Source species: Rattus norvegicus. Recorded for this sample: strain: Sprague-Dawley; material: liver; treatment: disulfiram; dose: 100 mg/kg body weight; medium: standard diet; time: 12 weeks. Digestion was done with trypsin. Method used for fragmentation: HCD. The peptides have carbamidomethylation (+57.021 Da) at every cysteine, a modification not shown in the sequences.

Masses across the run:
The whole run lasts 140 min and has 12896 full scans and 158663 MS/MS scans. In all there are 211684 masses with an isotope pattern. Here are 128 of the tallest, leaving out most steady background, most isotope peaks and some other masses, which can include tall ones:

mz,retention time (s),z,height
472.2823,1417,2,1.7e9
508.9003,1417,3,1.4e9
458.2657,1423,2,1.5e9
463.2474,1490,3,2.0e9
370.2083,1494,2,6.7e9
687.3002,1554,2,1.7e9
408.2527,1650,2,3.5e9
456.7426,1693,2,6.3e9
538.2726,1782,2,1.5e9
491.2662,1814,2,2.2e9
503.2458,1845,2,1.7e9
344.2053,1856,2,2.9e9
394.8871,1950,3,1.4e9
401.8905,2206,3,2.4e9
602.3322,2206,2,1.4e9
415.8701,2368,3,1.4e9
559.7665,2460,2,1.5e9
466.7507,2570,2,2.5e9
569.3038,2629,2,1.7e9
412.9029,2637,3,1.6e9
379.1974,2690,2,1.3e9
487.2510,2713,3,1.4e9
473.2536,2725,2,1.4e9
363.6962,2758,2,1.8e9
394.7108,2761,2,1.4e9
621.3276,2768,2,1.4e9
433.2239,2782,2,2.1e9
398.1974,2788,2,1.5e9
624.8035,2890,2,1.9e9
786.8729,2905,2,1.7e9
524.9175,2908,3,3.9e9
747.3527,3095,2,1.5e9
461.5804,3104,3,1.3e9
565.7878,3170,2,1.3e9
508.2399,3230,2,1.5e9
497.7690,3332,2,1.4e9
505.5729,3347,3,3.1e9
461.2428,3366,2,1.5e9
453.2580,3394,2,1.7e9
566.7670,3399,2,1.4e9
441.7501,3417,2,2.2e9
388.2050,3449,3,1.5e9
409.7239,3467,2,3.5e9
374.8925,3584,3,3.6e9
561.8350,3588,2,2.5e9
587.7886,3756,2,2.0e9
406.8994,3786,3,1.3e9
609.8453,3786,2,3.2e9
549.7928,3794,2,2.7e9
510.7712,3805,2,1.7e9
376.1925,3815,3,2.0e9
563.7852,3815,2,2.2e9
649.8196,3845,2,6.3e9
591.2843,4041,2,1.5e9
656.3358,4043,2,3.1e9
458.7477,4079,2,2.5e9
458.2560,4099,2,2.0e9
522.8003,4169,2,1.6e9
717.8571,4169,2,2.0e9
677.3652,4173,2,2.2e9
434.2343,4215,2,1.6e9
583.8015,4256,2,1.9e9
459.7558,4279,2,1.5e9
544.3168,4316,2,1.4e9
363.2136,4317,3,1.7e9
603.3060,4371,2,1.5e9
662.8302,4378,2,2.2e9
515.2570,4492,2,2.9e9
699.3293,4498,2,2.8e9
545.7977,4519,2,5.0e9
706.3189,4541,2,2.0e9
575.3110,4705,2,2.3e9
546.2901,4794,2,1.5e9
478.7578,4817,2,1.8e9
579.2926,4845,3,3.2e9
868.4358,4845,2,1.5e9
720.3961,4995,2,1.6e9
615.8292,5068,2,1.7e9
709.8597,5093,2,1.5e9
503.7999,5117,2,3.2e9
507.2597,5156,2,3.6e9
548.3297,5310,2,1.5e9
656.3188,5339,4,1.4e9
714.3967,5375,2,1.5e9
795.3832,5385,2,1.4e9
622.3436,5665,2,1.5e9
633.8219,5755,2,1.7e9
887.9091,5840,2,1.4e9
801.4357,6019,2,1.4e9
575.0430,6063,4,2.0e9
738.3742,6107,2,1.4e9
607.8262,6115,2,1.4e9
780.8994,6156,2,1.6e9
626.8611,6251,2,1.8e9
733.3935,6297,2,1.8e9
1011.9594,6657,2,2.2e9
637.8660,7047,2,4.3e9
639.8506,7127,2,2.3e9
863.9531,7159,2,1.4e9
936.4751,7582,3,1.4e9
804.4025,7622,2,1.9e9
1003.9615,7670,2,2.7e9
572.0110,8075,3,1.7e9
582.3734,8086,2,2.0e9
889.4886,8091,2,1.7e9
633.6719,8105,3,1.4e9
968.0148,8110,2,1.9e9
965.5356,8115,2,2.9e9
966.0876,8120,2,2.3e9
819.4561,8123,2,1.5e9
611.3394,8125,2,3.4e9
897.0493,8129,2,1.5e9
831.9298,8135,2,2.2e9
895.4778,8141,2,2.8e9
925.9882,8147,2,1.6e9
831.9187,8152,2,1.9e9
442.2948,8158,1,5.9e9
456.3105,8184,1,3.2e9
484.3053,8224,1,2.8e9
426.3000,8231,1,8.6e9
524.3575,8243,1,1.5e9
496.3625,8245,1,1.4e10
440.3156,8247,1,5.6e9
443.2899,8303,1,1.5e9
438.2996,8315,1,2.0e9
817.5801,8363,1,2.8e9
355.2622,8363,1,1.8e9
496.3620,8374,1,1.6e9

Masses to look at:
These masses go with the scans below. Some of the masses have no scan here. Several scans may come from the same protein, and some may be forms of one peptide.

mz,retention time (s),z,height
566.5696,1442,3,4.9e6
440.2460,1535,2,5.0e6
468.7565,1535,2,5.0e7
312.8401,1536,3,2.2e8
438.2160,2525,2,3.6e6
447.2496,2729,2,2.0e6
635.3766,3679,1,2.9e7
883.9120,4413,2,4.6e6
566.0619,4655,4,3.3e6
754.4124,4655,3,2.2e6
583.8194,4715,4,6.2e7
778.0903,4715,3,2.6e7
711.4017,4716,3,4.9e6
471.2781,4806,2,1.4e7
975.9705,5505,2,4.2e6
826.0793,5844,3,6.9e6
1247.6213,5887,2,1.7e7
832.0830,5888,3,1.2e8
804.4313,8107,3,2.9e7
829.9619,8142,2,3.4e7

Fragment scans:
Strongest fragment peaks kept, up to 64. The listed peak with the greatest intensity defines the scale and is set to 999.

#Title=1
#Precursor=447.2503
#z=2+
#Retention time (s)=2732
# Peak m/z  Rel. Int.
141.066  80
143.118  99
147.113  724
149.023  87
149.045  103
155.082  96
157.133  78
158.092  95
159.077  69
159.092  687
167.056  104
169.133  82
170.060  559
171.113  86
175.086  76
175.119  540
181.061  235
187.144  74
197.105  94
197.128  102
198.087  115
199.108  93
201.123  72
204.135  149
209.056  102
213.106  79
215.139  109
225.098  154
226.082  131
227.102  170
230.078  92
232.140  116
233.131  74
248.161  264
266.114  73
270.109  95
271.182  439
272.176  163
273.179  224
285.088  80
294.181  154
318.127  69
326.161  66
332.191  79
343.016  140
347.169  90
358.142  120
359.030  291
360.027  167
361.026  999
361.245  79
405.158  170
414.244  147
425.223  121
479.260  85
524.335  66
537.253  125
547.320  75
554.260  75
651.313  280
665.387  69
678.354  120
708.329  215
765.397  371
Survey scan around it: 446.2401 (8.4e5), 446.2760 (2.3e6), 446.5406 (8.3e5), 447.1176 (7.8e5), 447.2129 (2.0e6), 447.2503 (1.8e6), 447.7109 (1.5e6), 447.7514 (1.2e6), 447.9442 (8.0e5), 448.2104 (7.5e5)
Best candidate: KSMWITK
Confidence in the match: very high, 99%
Peak labels: 147.113 y(1); 248.161 y(2); 361.245 y(3); 547.320 y(4); 678.354 y(5); 765.397 y(6); 199.108 b(2)-NH3; 405.158 int. SMW; 159.092 imm W

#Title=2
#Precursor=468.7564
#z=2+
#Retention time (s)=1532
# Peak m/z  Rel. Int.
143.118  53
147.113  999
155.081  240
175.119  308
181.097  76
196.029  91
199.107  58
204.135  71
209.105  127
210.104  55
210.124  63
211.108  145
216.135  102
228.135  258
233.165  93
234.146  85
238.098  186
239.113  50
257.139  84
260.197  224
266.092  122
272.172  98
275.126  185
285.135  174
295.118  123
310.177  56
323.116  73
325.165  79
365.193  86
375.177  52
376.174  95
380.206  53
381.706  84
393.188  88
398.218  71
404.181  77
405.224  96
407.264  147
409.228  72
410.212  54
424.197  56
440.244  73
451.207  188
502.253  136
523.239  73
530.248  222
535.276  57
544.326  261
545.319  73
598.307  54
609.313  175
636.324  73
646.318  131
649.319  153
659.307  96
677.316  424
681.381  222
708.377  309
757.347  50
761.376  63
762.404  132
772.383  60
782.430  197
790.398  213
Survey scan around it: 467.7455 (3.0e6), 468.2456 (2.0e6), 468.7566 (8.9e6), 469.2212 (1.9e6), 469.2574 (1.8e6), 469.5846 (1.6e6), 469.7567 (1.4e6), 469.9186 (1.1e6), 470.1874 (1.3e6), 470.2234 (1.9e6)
Best candidate: GPTHHFIK
Confidence in the match: very high, 99%
Peak labels: 147.113 y(1); 260.197 y(2); 407.264 y(3); 544.326 y(4); 681.381 y(5); 782.430 y(6); 440.244 y(7)^2; 155.081 b(2); 393.188 b(4); 530.248 b(5); 677.316 b(6); 790.398 b(7); 375.177 b(4)-H2O; 659.307 b(6)-H2O; 772.383 b(7)-H2O; 228.135 a(3); 365.193 a(4); 502.253 a(5); 649.319 a(6); 762.404 a(7); 181.097 int. PT-H2O; 199.107 int. PT; 239.113 int. TH; 257.139 int. HF-CO; 275.126 int. HH; 285.135 int. HF; 376.174 int. THH; 398.218 int. HFI; 523.239 int. THHF; 535.276 int. HHFI

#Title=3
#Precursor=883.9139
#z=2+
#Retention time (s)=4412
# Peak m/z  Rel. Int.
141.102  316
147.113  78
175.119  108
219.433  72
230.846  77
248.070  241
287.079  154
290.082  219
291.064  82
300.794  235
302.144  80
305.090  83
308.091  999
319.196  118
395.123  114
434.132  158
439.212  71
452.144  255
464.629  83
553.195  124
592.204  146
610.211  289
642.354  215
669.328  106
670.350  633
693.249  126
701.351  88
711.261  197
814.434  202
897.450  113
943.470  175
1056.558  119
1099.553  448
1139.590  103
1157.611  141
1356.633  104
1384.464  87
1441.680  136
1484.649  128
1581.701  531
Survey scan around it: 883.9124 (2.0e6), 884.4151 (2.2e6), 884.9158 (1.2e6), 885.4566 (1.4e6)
Best candidate: IKEDGTGIELTGTGSCE
Confidence in the match: very high, 99%
Peak labels: 308.091 y(2); 395.123 y(3); 452.144 y(4); 553.195 y(5); 610.211 y(6); 711.261 y(7); 701.351 b(7); 814.434 b(8); 943.470 b(9); 1056.558 b(10); 1157.611 b(11); 290.082 y(2)-H2O; 434.132 y(4)-H2O; 592.204 y(6)-H2O; 693.249 y(7)-H2O; 1139.590 b(11)-H2O; 248.070 int. SC; 287.079 int. GSC-H2O; 305.090 int. GSC

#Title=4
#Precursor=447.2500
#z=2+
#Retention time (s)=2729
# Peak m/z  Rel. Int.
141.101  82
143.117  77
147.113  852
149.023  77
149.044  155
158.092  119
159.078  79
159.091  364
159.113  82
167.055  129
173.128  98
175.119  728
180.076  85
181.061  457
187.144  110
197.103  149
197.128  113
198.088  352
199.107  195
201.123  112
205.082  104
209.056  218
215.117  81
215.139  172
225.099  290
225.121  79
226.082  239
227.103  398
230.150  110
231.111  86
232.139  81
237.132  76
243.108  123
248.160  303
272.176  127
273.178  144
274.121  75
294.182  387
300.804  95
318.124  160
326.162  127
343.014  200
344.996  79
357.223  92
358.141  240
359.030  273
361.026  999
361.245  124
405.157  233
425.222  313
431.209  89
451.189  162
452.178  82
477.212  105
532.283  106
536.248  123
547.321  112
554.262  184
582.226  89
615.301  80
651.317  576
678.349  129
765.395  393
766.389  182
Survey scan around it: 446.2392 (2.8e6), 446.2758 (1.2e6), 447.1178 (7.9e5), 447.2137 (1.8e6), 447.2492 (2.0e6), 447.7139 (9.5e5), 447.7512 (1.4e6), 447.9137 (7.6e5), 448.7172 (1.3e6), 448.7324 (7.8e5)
Same precursor as scan 1 and at about the same time. The peaks in common include scan 1's y(1), y(2), y(3), y(4) and y(6).
Best candidate: KSMWITK
Confidence in the match: high, 95%
Peak labels: 147.113 y(1); 248.160 y(2); 361.245 y(3); 547.321 y(4); 765.395 y(6); 230.150 y(2)-H2O; 199.107 b(2)-NH3; 159.091 imm W

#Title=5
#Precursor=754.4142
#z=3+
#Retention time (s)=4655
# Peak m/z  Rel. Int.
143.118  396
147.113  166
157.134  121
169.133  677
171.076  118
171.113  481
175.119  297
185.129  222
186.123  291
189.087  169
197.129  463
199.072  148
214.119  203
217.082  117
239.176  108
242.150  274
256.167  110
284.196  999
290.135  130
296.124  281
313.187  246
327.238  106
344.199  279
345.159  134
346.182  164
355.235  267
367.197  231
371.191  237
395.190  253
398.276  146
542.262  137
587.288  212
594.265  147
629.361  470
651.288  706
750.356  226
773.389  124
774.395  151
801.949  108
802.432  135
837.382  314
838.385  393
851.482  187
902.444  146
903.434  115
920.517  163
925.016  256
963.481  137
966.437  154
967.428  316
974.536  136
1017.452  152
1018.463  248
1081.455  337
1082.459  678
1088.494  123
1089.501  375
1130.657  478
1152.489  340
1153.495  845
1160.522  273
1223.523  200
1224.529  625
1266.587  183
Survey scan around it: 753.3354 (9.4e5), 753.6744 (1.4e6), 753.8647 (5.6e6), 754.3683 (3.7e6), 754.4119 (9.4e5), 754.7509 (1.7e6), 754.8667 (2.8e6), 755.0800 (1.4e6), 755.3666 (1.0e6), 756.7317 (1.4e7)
Best candidate: ESPVFVQTDKPIYKPGQTVK
Confidence in the match: high, 90%
Peak labels: 147.113 y(1); 629.361 y(6); 920.517 y(8); 1130.657 y(10); 801.949 y(14)^2; 851.482 y(15)^2; 925.016 y(16)^2; 217.082 b(2); 199.072 b(2)-H2O; 296.124 b(3)-H2O; 395.190 b(4)-H2O; 542.262 b(5)-H2O; 189.087 a(2)

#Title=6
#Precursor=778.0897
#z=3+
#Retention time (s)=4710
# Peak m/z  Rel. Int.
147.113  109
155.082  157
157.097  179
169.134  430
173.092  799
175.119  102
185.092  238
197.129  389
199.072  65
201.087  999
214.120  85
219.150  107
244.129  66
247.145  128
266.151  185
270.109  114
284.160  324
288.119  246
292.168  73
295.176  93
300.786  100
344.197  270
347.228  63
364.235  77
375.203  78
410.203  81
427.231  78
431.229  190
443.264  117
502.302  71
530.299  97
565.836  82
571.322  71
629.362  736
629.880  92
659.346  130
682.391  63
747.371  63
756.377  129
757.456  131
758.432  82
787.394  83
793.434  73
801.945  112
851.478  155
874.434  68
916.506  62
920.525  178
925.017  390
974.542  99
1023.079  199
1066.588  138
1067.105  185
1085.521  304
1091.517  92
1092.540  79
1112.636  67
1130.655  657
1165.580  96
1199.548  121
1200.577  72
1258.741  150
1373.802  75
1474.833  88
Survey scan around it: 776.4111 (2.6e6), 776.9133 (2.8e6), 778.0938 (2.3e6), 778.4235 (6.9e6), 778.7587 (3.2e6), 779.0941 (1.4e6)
Compared with scan 5, the neutral mass is about 71.03 Da heavier. The peaks in common include scan 5's y(1), y(6), y(8), y(10), y(14)^2, y(15)^2 and y(16)^2.
Best candidate: AESPVFVQTDKPIYKPGQTVK
Confidence in the match: very high, 99%
Peak labels: 147.113 y(1); 347.228 y(3); 629.362 y(6); 757.456 y(7); 920.525 y(8); 1130.655 y(10); 565.836 y(10)^2; 1258.741 y(11); 629.880 y(11)^2; 1474.833 y(13); 801.945 y(14)^2; 851.478 y(15)^2; 925.017 y(16)^2; 974.542 y(17)^2; 1023.079 y(18)^2; 1066.588 y(19)^2; 201.087 b(2); 288.119 b(3); 1112.636 y(10)-H2O; 793.434 y(14)-NH3^2; 916.506 y(16)-NH3^2; 270.109 b(3)-H2O; 173.092 a(2); 155.082 int. PG; 157.097 int. SP-CO; 169.134 int. PV-CO; 185.092 int. SP; 197.129 int. PV; 219.150 int. VF-CO; 244.129 int. DK; 247.145 int. VF; 266.151 int. SPV-H2O; 284.160 int. SPV; 292.168 int. YK; 344.197 int. PVF; 375.203 int. FVQ; 431.229 int. SPVF; 443.264 int. PVFV; 502.302 int. KPIY; 571.322 int. PVFVQ

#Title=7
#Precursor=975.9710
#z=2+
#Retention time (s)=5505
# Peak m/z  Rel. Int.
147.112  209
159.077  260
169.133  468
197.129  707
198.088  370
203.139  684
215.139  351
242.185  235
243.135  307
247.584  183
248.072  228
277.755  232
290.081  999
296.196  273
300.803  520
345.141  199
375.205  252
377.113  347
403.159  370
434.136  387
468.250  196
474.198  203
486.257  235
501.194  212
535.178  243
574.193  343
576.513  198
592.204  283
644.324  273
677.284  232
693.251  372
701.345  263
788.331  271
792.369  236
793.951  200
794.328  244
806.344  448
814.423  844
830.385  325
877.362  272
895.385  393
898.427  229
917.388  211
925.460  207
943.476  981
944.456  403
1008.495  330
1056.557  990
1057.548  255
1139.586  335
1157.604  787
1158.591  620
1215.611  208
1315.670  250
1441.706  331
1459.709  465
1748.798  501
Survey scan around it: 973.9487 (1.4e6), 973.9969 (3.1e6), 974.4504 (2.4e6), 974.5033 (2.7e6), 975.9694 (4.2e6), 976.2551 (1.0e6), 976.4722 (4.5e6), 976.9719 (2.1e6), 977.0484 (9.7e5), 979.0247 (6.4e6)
Relative to scan 3, this peptide measures about 184.11 Da heavier. Recurring here: that scan's b(7), b(8), b(9), b(10) and b(11). Shifted by that mass: scan 3's y(6) to 794.328 (y(8) here), y(7) to 895.385 (y(9) here).
Best candidate: IKEDGTGIELTGTGSCEIA
Confidence in the match: very high, 99%
Peak labels: 203.139 y(2); 794.328 y(8); 895.385 y(9); 242.185 b(2); 486.257 b(4); 644.324 b(6); 701.345 b(7); 814.423 b(8); 943.476 b(9); 1056.557 b(10); 1157.604 b(11); 1315.670 b(13); 1459.709 b(15); 1748.798 b(17); 474.198 y(4)-H2O; 877.362 y(9)-H2O; 468.250 b(4)-H2O; 925.460 b(9)-H2O; 1139.586 b(11)-H2O; 1441.706 b(15)-H2O; 159.077 int. GT; 197.129 int. LT-H2O; 215.139 int. LT; 243.135 int. IE; 248.072 int. SC; 290.081 int. CE; 377.113 int. SCE; 434.136 int. GSCE

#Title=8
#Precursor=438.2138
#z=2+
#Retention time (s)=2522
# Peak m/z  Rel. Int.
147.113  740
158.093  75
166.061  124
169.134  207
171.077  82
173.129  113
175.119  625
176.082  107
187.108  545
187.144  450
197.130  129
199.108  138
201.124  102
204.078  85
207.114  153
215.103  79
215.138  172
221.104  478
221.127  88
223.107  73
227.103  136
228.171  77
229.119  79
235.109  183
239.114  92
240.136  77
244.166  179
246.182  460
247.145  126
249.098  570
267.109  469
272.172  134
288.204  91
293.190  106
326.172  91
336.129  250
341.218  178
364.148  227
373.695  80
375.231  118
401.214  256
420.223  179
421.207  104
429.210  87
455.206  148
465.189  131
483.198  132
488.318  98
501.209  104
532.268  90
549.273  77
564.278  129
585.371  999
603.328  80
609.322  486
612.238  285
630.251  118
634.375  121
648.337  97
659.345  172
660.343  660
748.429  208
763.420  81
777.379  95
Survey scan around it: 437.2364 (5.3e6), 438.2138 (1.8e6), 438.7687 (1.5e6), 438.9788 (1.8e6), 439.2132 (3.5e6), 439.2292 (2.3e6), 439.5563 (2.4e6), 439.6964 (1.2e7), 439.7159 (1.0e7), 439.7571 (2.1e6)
Best candidate: EHSFEVK
Confidence in the match: high, 90%
Peak labels: 147.113 y(1); 246.182 y(2); 609.322 y(5); 373.695 y(6)^2; 267.109 b(2); 501.209 b(4); 630.251 b(5); 228.171 y(2)-H2O; 249.098 b(2)-H2O; 336.129 b(3)-H2O; 483.198 b(4)-H2O; 612.238 b(5)-H2O; 239.114 a(2); 429.210 prec-H2O^2; 364.148 int. SFE

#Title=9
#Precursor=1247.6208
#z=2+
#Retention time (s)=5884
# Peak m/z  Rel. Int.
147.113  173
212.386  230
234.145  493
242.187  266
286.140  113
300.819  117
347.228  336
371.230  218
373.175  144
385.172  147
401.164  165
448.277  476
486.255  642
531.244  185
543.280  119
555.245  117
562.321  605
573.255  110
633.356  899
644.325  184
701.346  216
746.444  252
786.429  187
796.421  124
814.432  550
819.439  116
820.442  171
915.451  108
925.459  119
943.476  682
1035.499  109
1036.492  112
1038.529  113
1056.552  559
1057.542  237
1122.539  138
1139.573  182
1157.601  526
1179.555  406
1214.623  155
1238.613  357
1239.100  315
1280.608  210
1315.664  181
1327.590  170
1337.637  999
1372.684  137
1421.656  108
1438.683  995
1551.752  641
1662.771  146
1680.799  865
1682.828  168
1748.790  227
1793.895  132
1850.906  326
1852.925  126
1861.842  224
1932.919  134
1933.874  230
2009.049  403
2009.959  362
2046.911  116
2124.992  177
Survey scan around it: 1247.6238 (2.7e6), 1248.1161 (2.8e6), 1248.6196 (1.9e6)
Against scan 7, the neutral mass is about 543.30 Da heavier. Recurring here: scan 7's b(6), b(7), b(8), b(9), b(10), b(11), b(13) and b(17). Shifted by that mass: scan 7's y(2) to 746.444 (y(7) here), y(8) to 1337.637 (y(13) here), y(9) to 1438.683 (y(14) here).
Best candidate: IKEDGTGIELTGTGSCEIANTLSK
Confidence in the match: very high, 99%
Peak labels: 147.113 y(1); 234.145 y(2); 347.228 y(3); 448.277 y(4); 562.321 y(5); 633.356 y(6); 746.444 y(7); 1035.499 y(9); 1122.539 y(10); 1179.555 y(11); 1280.608 y(12); 1337.637 y(13); 1438.683 y(14); 1551.752 y(15); 1680.799 y(16); 1793.895 y(17); 1850.906 y(18); 242.187 b(2); 371.230 b(3); 486.255 b(4); 543.280 b(5); 644.325 b(6); 701.346 b(7); 814.432 b(8); 943.476 b(9); 1056.552 b(10); 1157.601 b(11); 1214.623 b(12); 1315.664 b(13); 1372.684 b(14); 1748.790 b(17); 1932.919 b(19); 1421.656 y(14)-NH3; 1662.771 y(16)-H2O; 796.421 b(8)-H2O; 925.459 b(9)-H2O; 1038.529 b(10)-H2O; 1139.573 b(11)-H2O; 1238.613 prec-H2O^2; 1239.100 prec-NH3^2

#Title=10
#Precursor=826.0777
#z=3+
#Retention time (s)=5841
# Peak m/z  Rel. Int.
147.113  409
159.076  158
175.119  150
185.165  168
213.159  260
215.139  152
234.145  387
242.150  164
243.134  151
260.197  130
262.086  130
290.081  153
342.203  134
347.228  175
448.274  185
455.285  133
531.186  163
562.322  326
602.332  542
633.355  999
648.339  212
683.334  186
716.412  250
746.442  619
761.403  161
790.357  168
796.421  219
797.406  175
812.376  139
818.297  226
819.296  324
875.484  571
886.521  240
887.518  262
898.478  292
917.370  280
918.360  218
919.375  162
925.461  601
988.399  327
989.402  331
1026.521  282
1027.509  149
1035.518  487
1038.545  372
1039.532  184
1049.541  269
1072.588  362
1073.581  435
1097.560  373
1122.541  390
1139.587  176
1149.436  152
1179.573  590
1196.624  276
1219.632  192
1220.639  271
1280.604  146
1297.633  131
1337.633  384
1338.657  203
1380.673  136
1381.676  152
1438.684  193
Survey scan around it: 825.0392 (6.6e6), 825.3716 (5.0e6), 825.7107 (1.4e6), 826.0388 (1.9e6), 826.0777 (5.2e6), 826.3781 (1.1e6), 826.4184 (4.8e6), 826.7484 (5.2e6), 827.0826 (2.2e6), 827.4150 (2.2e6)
Best candidate: IKED[-18.0106]GTGIELTGTGSCEIANTLSK
Confidence in the match: low, 45%
Also possible: IKEDGT[-18.0106]GIELTGTGSCEIANTLSK - very low, 25%; IKE[-18.0106]DGTGIELTGTGSCEIANTLSK - very low, 15%
The doubt is over which residue is modified.
Peak labels, assuming the first: 147.113 y(1); 234.145 y(2); 347.228 y(3); 448.274 y(4); 562.322 y(5); 633.355 y(6); 746.442 y(7); 875.484 y(8); 1035.518 y(9); 1122.541 y(10); 1179.573 y(11); 1280.604 y(12); 1337.633 y(13); 1438.684 y(14); 683.334 b(7); 796.421 b(8); 925.461 b(9); 1038.545 b(10); 1139.587 b(11); 1196.624 b(12); 159.076 int. GT; 215.139 int. LT; 243.134 int. IE; 262.086 int. CE-CO; 290.081 int. CE

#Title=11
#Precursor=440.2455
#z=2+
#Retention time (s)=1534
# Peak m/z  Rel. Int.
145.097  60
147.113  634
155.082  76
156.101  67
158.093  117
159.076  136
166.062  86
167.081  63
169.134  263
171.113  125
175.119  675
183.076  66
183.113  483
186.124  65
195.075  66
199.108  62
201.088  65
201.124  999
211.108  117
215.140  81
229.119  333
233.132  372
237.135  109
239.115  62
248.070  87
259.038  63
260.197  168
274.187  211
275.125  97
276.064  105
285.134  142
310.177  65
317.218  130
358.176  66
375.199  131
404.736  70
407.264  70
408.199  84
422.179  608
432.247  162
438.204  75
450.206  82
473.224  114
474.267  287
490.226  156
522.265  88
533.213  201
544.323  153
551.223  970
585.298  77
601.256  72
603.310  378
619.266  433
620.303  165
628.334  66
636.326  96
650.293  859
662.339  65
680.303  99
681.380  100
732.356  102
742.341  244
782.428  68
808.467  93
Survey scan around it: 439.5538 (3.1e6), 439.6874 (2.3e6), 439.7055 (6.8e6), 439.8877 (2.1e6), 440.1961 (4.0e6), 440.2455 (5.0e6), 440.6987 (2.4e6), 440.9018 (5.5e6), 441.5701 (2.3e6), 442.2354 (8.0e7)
Relative to scan 2, this peptide measures about 57.02 Da lighter. The two peak together, so the shorter may have broken off the longer in the ion source. Recurring here: that scan's y(1), y(2), y(3), y(4), y(5) and y(6). Shifted by that mass: scan 2's b(5) to 473.224 (b(4) here).
Best candidate: PTHHFIK
Confidence in the match: high, 85%
Peak labels: 147.113 y(1); 260.197 y(2); 407.264 y(3); 544.323 y(4); 681.380 y(5); 782.428 y(6); 199.108 b(2); 473.224 b(4); 171.113 a(2)

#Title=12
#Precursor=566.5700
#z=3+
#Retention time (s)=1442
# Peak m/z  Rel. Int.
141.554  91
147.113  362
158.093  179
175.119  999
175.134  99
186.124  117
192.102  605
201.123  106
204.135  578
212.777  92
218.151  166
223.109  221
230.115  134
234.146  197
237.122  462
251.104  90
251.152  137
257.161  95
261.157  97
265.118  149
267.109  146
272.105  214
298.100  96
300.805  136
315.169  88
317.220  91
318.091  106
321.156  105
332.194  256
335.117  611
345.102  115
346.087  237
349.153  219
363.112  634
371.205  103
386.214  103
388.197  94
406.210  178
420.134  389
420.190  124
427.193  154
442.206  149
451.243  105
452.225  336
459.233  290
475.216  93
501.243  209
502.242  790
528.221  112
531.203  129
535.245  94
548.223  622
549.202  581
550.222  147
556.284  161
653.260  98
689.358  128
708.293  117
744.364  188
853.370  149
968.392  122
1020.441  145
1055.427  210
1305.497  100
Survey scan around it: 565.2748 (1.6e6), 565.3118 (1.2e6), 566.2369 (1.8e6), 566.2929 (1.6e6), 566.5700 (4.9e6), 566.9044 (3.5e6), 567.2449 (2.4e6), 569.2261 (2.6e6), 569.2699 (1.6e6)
Best candidate: YTQSYSN[+0.9840]CHGQHSK
Confidence in the match: very high, 99%
Peak labels: 147.113 y(1); 234.146 y(2); 371.205 y(3); 556.284 y(5); 853.370 y(7); 427.193 y(7)^2; 968.392 y(8); 1055.427 y(9); 528.221 y(9)^2; 653.260 y(11)^2; 265.118 b(2); 708.293 y(12)-H2O^2; 237.122 a(2)

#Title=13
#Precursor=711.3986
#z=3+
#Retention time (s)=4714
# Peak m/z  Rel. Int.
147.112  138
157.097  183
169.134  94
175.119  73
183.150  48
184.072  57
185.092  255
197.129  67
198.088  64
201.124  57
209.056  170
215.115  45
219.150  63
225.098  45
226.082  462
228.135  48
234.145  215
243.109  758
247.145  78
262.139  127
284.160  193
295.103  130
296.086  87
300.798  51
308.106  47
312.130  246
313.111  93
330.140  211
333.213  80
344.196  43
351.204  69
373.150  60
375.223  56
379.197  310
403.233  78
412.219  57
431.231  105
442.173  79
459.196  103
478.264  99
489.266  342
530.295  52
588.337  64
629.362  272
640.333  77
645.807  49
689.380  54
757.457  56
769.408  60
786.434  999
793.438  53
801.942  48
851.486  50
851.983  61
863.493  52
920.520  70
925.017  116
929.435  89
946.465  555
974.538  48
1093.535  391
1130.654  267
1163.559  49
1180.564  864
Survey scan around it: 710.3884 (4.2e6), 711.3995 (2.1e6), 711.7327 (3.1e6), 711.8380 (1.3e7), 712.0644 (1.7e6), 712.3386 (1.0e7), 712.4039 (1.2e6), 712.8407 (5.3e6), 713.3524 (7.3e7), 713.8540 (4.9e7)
Against scan 5, this peptide measures about 129.05 Da lighter. Recurring here: scan 5's y(1), y(6), y(8), y(10), y(14)^2, y(15)^2 and y(16)^2.
Best candidate: SPVFVQTDKPIYKPGQTVK
Confidence in the match: very high, 99%
Peak labels: 147.112 y(1); 629.362 y(6); 757.457 y(7); 920.520 y(8); 1130.654 y(10); 801.942 y(14)^2; 851.486 y(15)^2; 925.017 y(16)^2; 974.538 y(17)^2; 185.092 b(2); 284.160 b(3); 431.231 b(4); 530.295 b(5); 793.438 y(14)-NH3^2; 157.097 a(2); 403.233 a(4); 851.983 y(15)^2 isotope

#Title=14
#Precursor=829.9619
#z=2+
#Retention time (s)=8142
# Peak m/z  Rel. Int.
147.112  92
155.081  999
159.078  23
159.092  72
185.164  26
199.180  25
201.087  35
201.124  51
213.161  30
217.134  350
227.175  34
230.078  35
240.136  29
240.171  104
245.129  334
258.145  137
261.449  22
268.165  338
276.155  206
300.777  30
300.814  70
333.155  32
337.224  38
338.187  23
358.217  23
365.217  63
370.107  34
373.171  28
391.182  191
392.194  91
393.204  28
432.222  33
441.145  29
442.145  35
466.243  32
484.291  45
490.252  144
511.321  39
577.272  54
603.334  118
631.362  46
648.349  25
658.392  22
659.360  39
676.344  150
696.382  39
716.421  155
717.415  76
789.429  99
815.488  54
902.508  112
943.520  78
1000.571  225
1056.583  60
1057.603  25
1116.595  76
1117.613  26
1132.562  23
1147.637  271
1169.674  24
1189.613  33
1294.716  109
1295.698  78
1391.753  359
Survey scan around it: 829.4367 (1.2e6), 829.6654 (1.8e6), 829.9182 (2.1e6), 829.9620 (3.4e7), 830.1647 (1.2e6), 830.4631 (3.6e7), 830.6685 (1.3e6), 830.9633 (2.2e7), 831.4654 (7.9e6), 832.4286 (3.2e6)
Best candidate: PGLPFFGQVLLVDEK
Confidence in the match: very high, 99%
Peak labels: 147.112 y(1); 276.155 y(2); 391.182 y(3); 490.252 y(4); 603.334 y(5); 716.421 y(6); 815.488 y(7); 1000.571 y(9); 1147.637 y(10); 1294.716 y(11); 1391.753 y(12); 696.382 y(12)^2; 155.081 b(2); 268.165 b(3); 365.217 b(4); 659.360 b(6); 1056.583 b(10); 1169.674 b(11); 258.145 y(2)-H2O; 373.171 y(3)-H2O; 240.171 a(3); 337.224 a(4); 631.362 a(6); 185.164 int. VL-CO; 199.180 int. LL-CO; 213.161 int. VL; 217.134 int. PF-CO; 227.175 int. LL; 245.129 int. PF; 333.155 int. FGQ; 392.194 int. PFF; 432.222 int. FGQV; 577.272 int. PFFGQ; 676.344 int. PFFGQV

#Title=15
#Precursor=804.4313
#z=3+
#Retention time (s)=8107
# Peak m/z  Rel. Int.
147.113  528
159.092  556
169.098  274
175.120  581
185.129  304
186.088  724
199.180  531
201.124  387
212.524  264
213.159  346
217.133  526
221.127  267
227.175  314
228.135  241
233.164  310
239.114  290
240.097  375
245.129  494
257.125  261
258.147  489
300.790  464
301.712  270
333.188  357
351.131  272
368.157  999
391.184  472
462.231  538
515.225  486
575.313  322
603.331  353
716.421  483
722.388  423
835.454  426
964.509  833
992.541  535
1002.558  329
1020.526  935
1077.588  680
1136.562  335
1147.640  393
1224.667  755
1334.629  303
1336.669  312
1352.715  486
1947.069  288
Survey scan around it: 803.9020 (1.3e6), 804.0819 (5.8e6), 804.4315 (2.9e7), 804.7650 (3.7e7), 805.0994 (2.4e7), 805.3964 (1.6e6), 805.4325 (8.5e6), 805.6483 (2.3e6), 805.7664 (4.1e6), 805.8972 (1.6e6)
Relative to scan 14, the neutral mass is about 752.36 Da heavier. The peaks in common include scan 14's y(1), y(3), y(5), y(6) and y(10). Moved by the same mass: that scan's b(3) to 1020.526 (b(9) here).
Best candidate: ANTFYRPGLPFFGQVLLVDEK
Confidence in the match: high, 90%
Peak labels: 147.113 y(1); 391.184 y(3); 603.331 y(5); 716.421 y(6); 1147.640 y(10); 186.088 b(2); 1020.526 b(9); 258.147 y(2)-H2O; 992.541 a(9)

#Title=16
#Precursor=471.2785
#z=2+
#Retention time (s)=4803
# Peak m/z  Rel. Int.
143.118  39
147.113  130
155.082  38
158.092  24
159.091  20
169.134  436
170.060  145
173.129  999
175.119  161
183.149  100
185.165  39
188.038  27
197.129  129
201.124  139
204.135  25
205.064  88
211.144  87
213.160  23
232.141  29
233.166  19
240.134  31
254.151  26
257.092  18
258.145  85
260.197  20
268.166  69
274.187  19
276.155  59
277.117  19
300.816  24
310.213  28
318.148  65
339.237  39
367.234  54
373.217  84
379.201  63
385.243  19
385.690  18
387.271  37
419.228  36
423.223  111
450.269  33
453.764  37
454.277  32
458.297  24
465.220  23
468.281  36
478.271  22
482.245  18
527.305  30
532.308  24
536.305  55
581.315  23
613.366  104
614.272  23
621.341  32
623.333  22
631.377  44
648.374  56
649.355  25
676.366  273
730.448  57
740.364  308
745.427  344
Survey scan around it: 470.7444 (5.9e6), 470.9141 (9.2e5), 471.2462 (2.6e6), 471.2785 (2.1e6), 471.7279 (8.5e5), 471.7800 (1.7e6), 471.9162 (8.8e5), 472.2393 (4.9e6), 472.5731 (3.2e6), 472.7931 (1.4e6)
Best candidate: PVPGLVTMK
Confidence in the match: high, 95%
Peak labels: 147.113 y(1); 379.201 y(3); 478.271 y(4); 648.374 y(6); 745.427 y(7); 373.217 y(7)^2; 197.129 b(2); 169.134 a(2); 254.151 int. VPG; 268.166 int. PGL; 367.234 int. VPGL; 468.281 int. PGLVT

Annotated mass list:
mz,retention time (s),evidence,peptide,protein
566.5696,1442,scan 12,YTQSYSN[+0.9840]CHGQHSK,A1m
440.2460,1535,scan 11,PTHHFIK,A1m
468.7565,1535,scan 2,GPTHHFIK,A1m
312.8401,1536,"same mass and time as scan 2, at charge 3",GPTHHFIK,A1m
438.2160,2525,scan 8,EHSFEVK,A1m
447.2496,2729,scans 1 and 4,KSMWITK,A1m
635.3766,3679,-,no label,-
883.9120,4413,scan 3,IKEDGTGIELTGTGSCE,A1m
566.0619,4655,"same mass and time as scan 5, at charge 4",ESPVFVQTDKPIYKPGQTVK,A1m
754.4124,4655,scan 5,ESPVFVQTDKPIYKPGQTVK,A1m
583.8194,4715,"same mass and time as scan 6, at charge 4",AESPVFVQTDKPIYKPGQTVK,A1m
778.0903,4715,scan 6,AESPVFVQTDKPIYKPGQTVK,A1m
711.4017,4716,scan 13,SPVFVQTDKPIYKPGQTVK,A1m
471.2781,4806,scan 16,PVPGLVTMK,A1m
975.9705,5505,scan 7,IKEDGTGIELTGTGSCEIA,A1m
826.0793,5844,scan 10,IKED[-18.0106]GTGIELTGTGSCEIANTLSK (site uncertain),A1m
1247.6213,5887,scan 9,IKEDGTGIELTGTGSCEIANTLSK,A1m
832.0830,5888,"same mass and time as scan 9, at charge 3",IKEDGTGIELTGTGSCEIANTLSK,A1m
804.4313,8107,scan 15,ANTFYRPGLPFFGQVLLVDEK,A1m
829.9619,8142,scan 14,PGLPFFGQVLLVDEK,A1m

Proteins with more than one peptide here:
- Scans 1, 2, 3, 4, 5, 6, 7, 8, 9, 10, 11, 12, 13, 14, 15 and 16: 14 peptides of Alpha-1-macroglobulin (A1m, Q63041). These scans cover residues 107-114, 116-143, 214-220, 257-265, 270-283, 325-348 and 354-374 of its 1500 residues.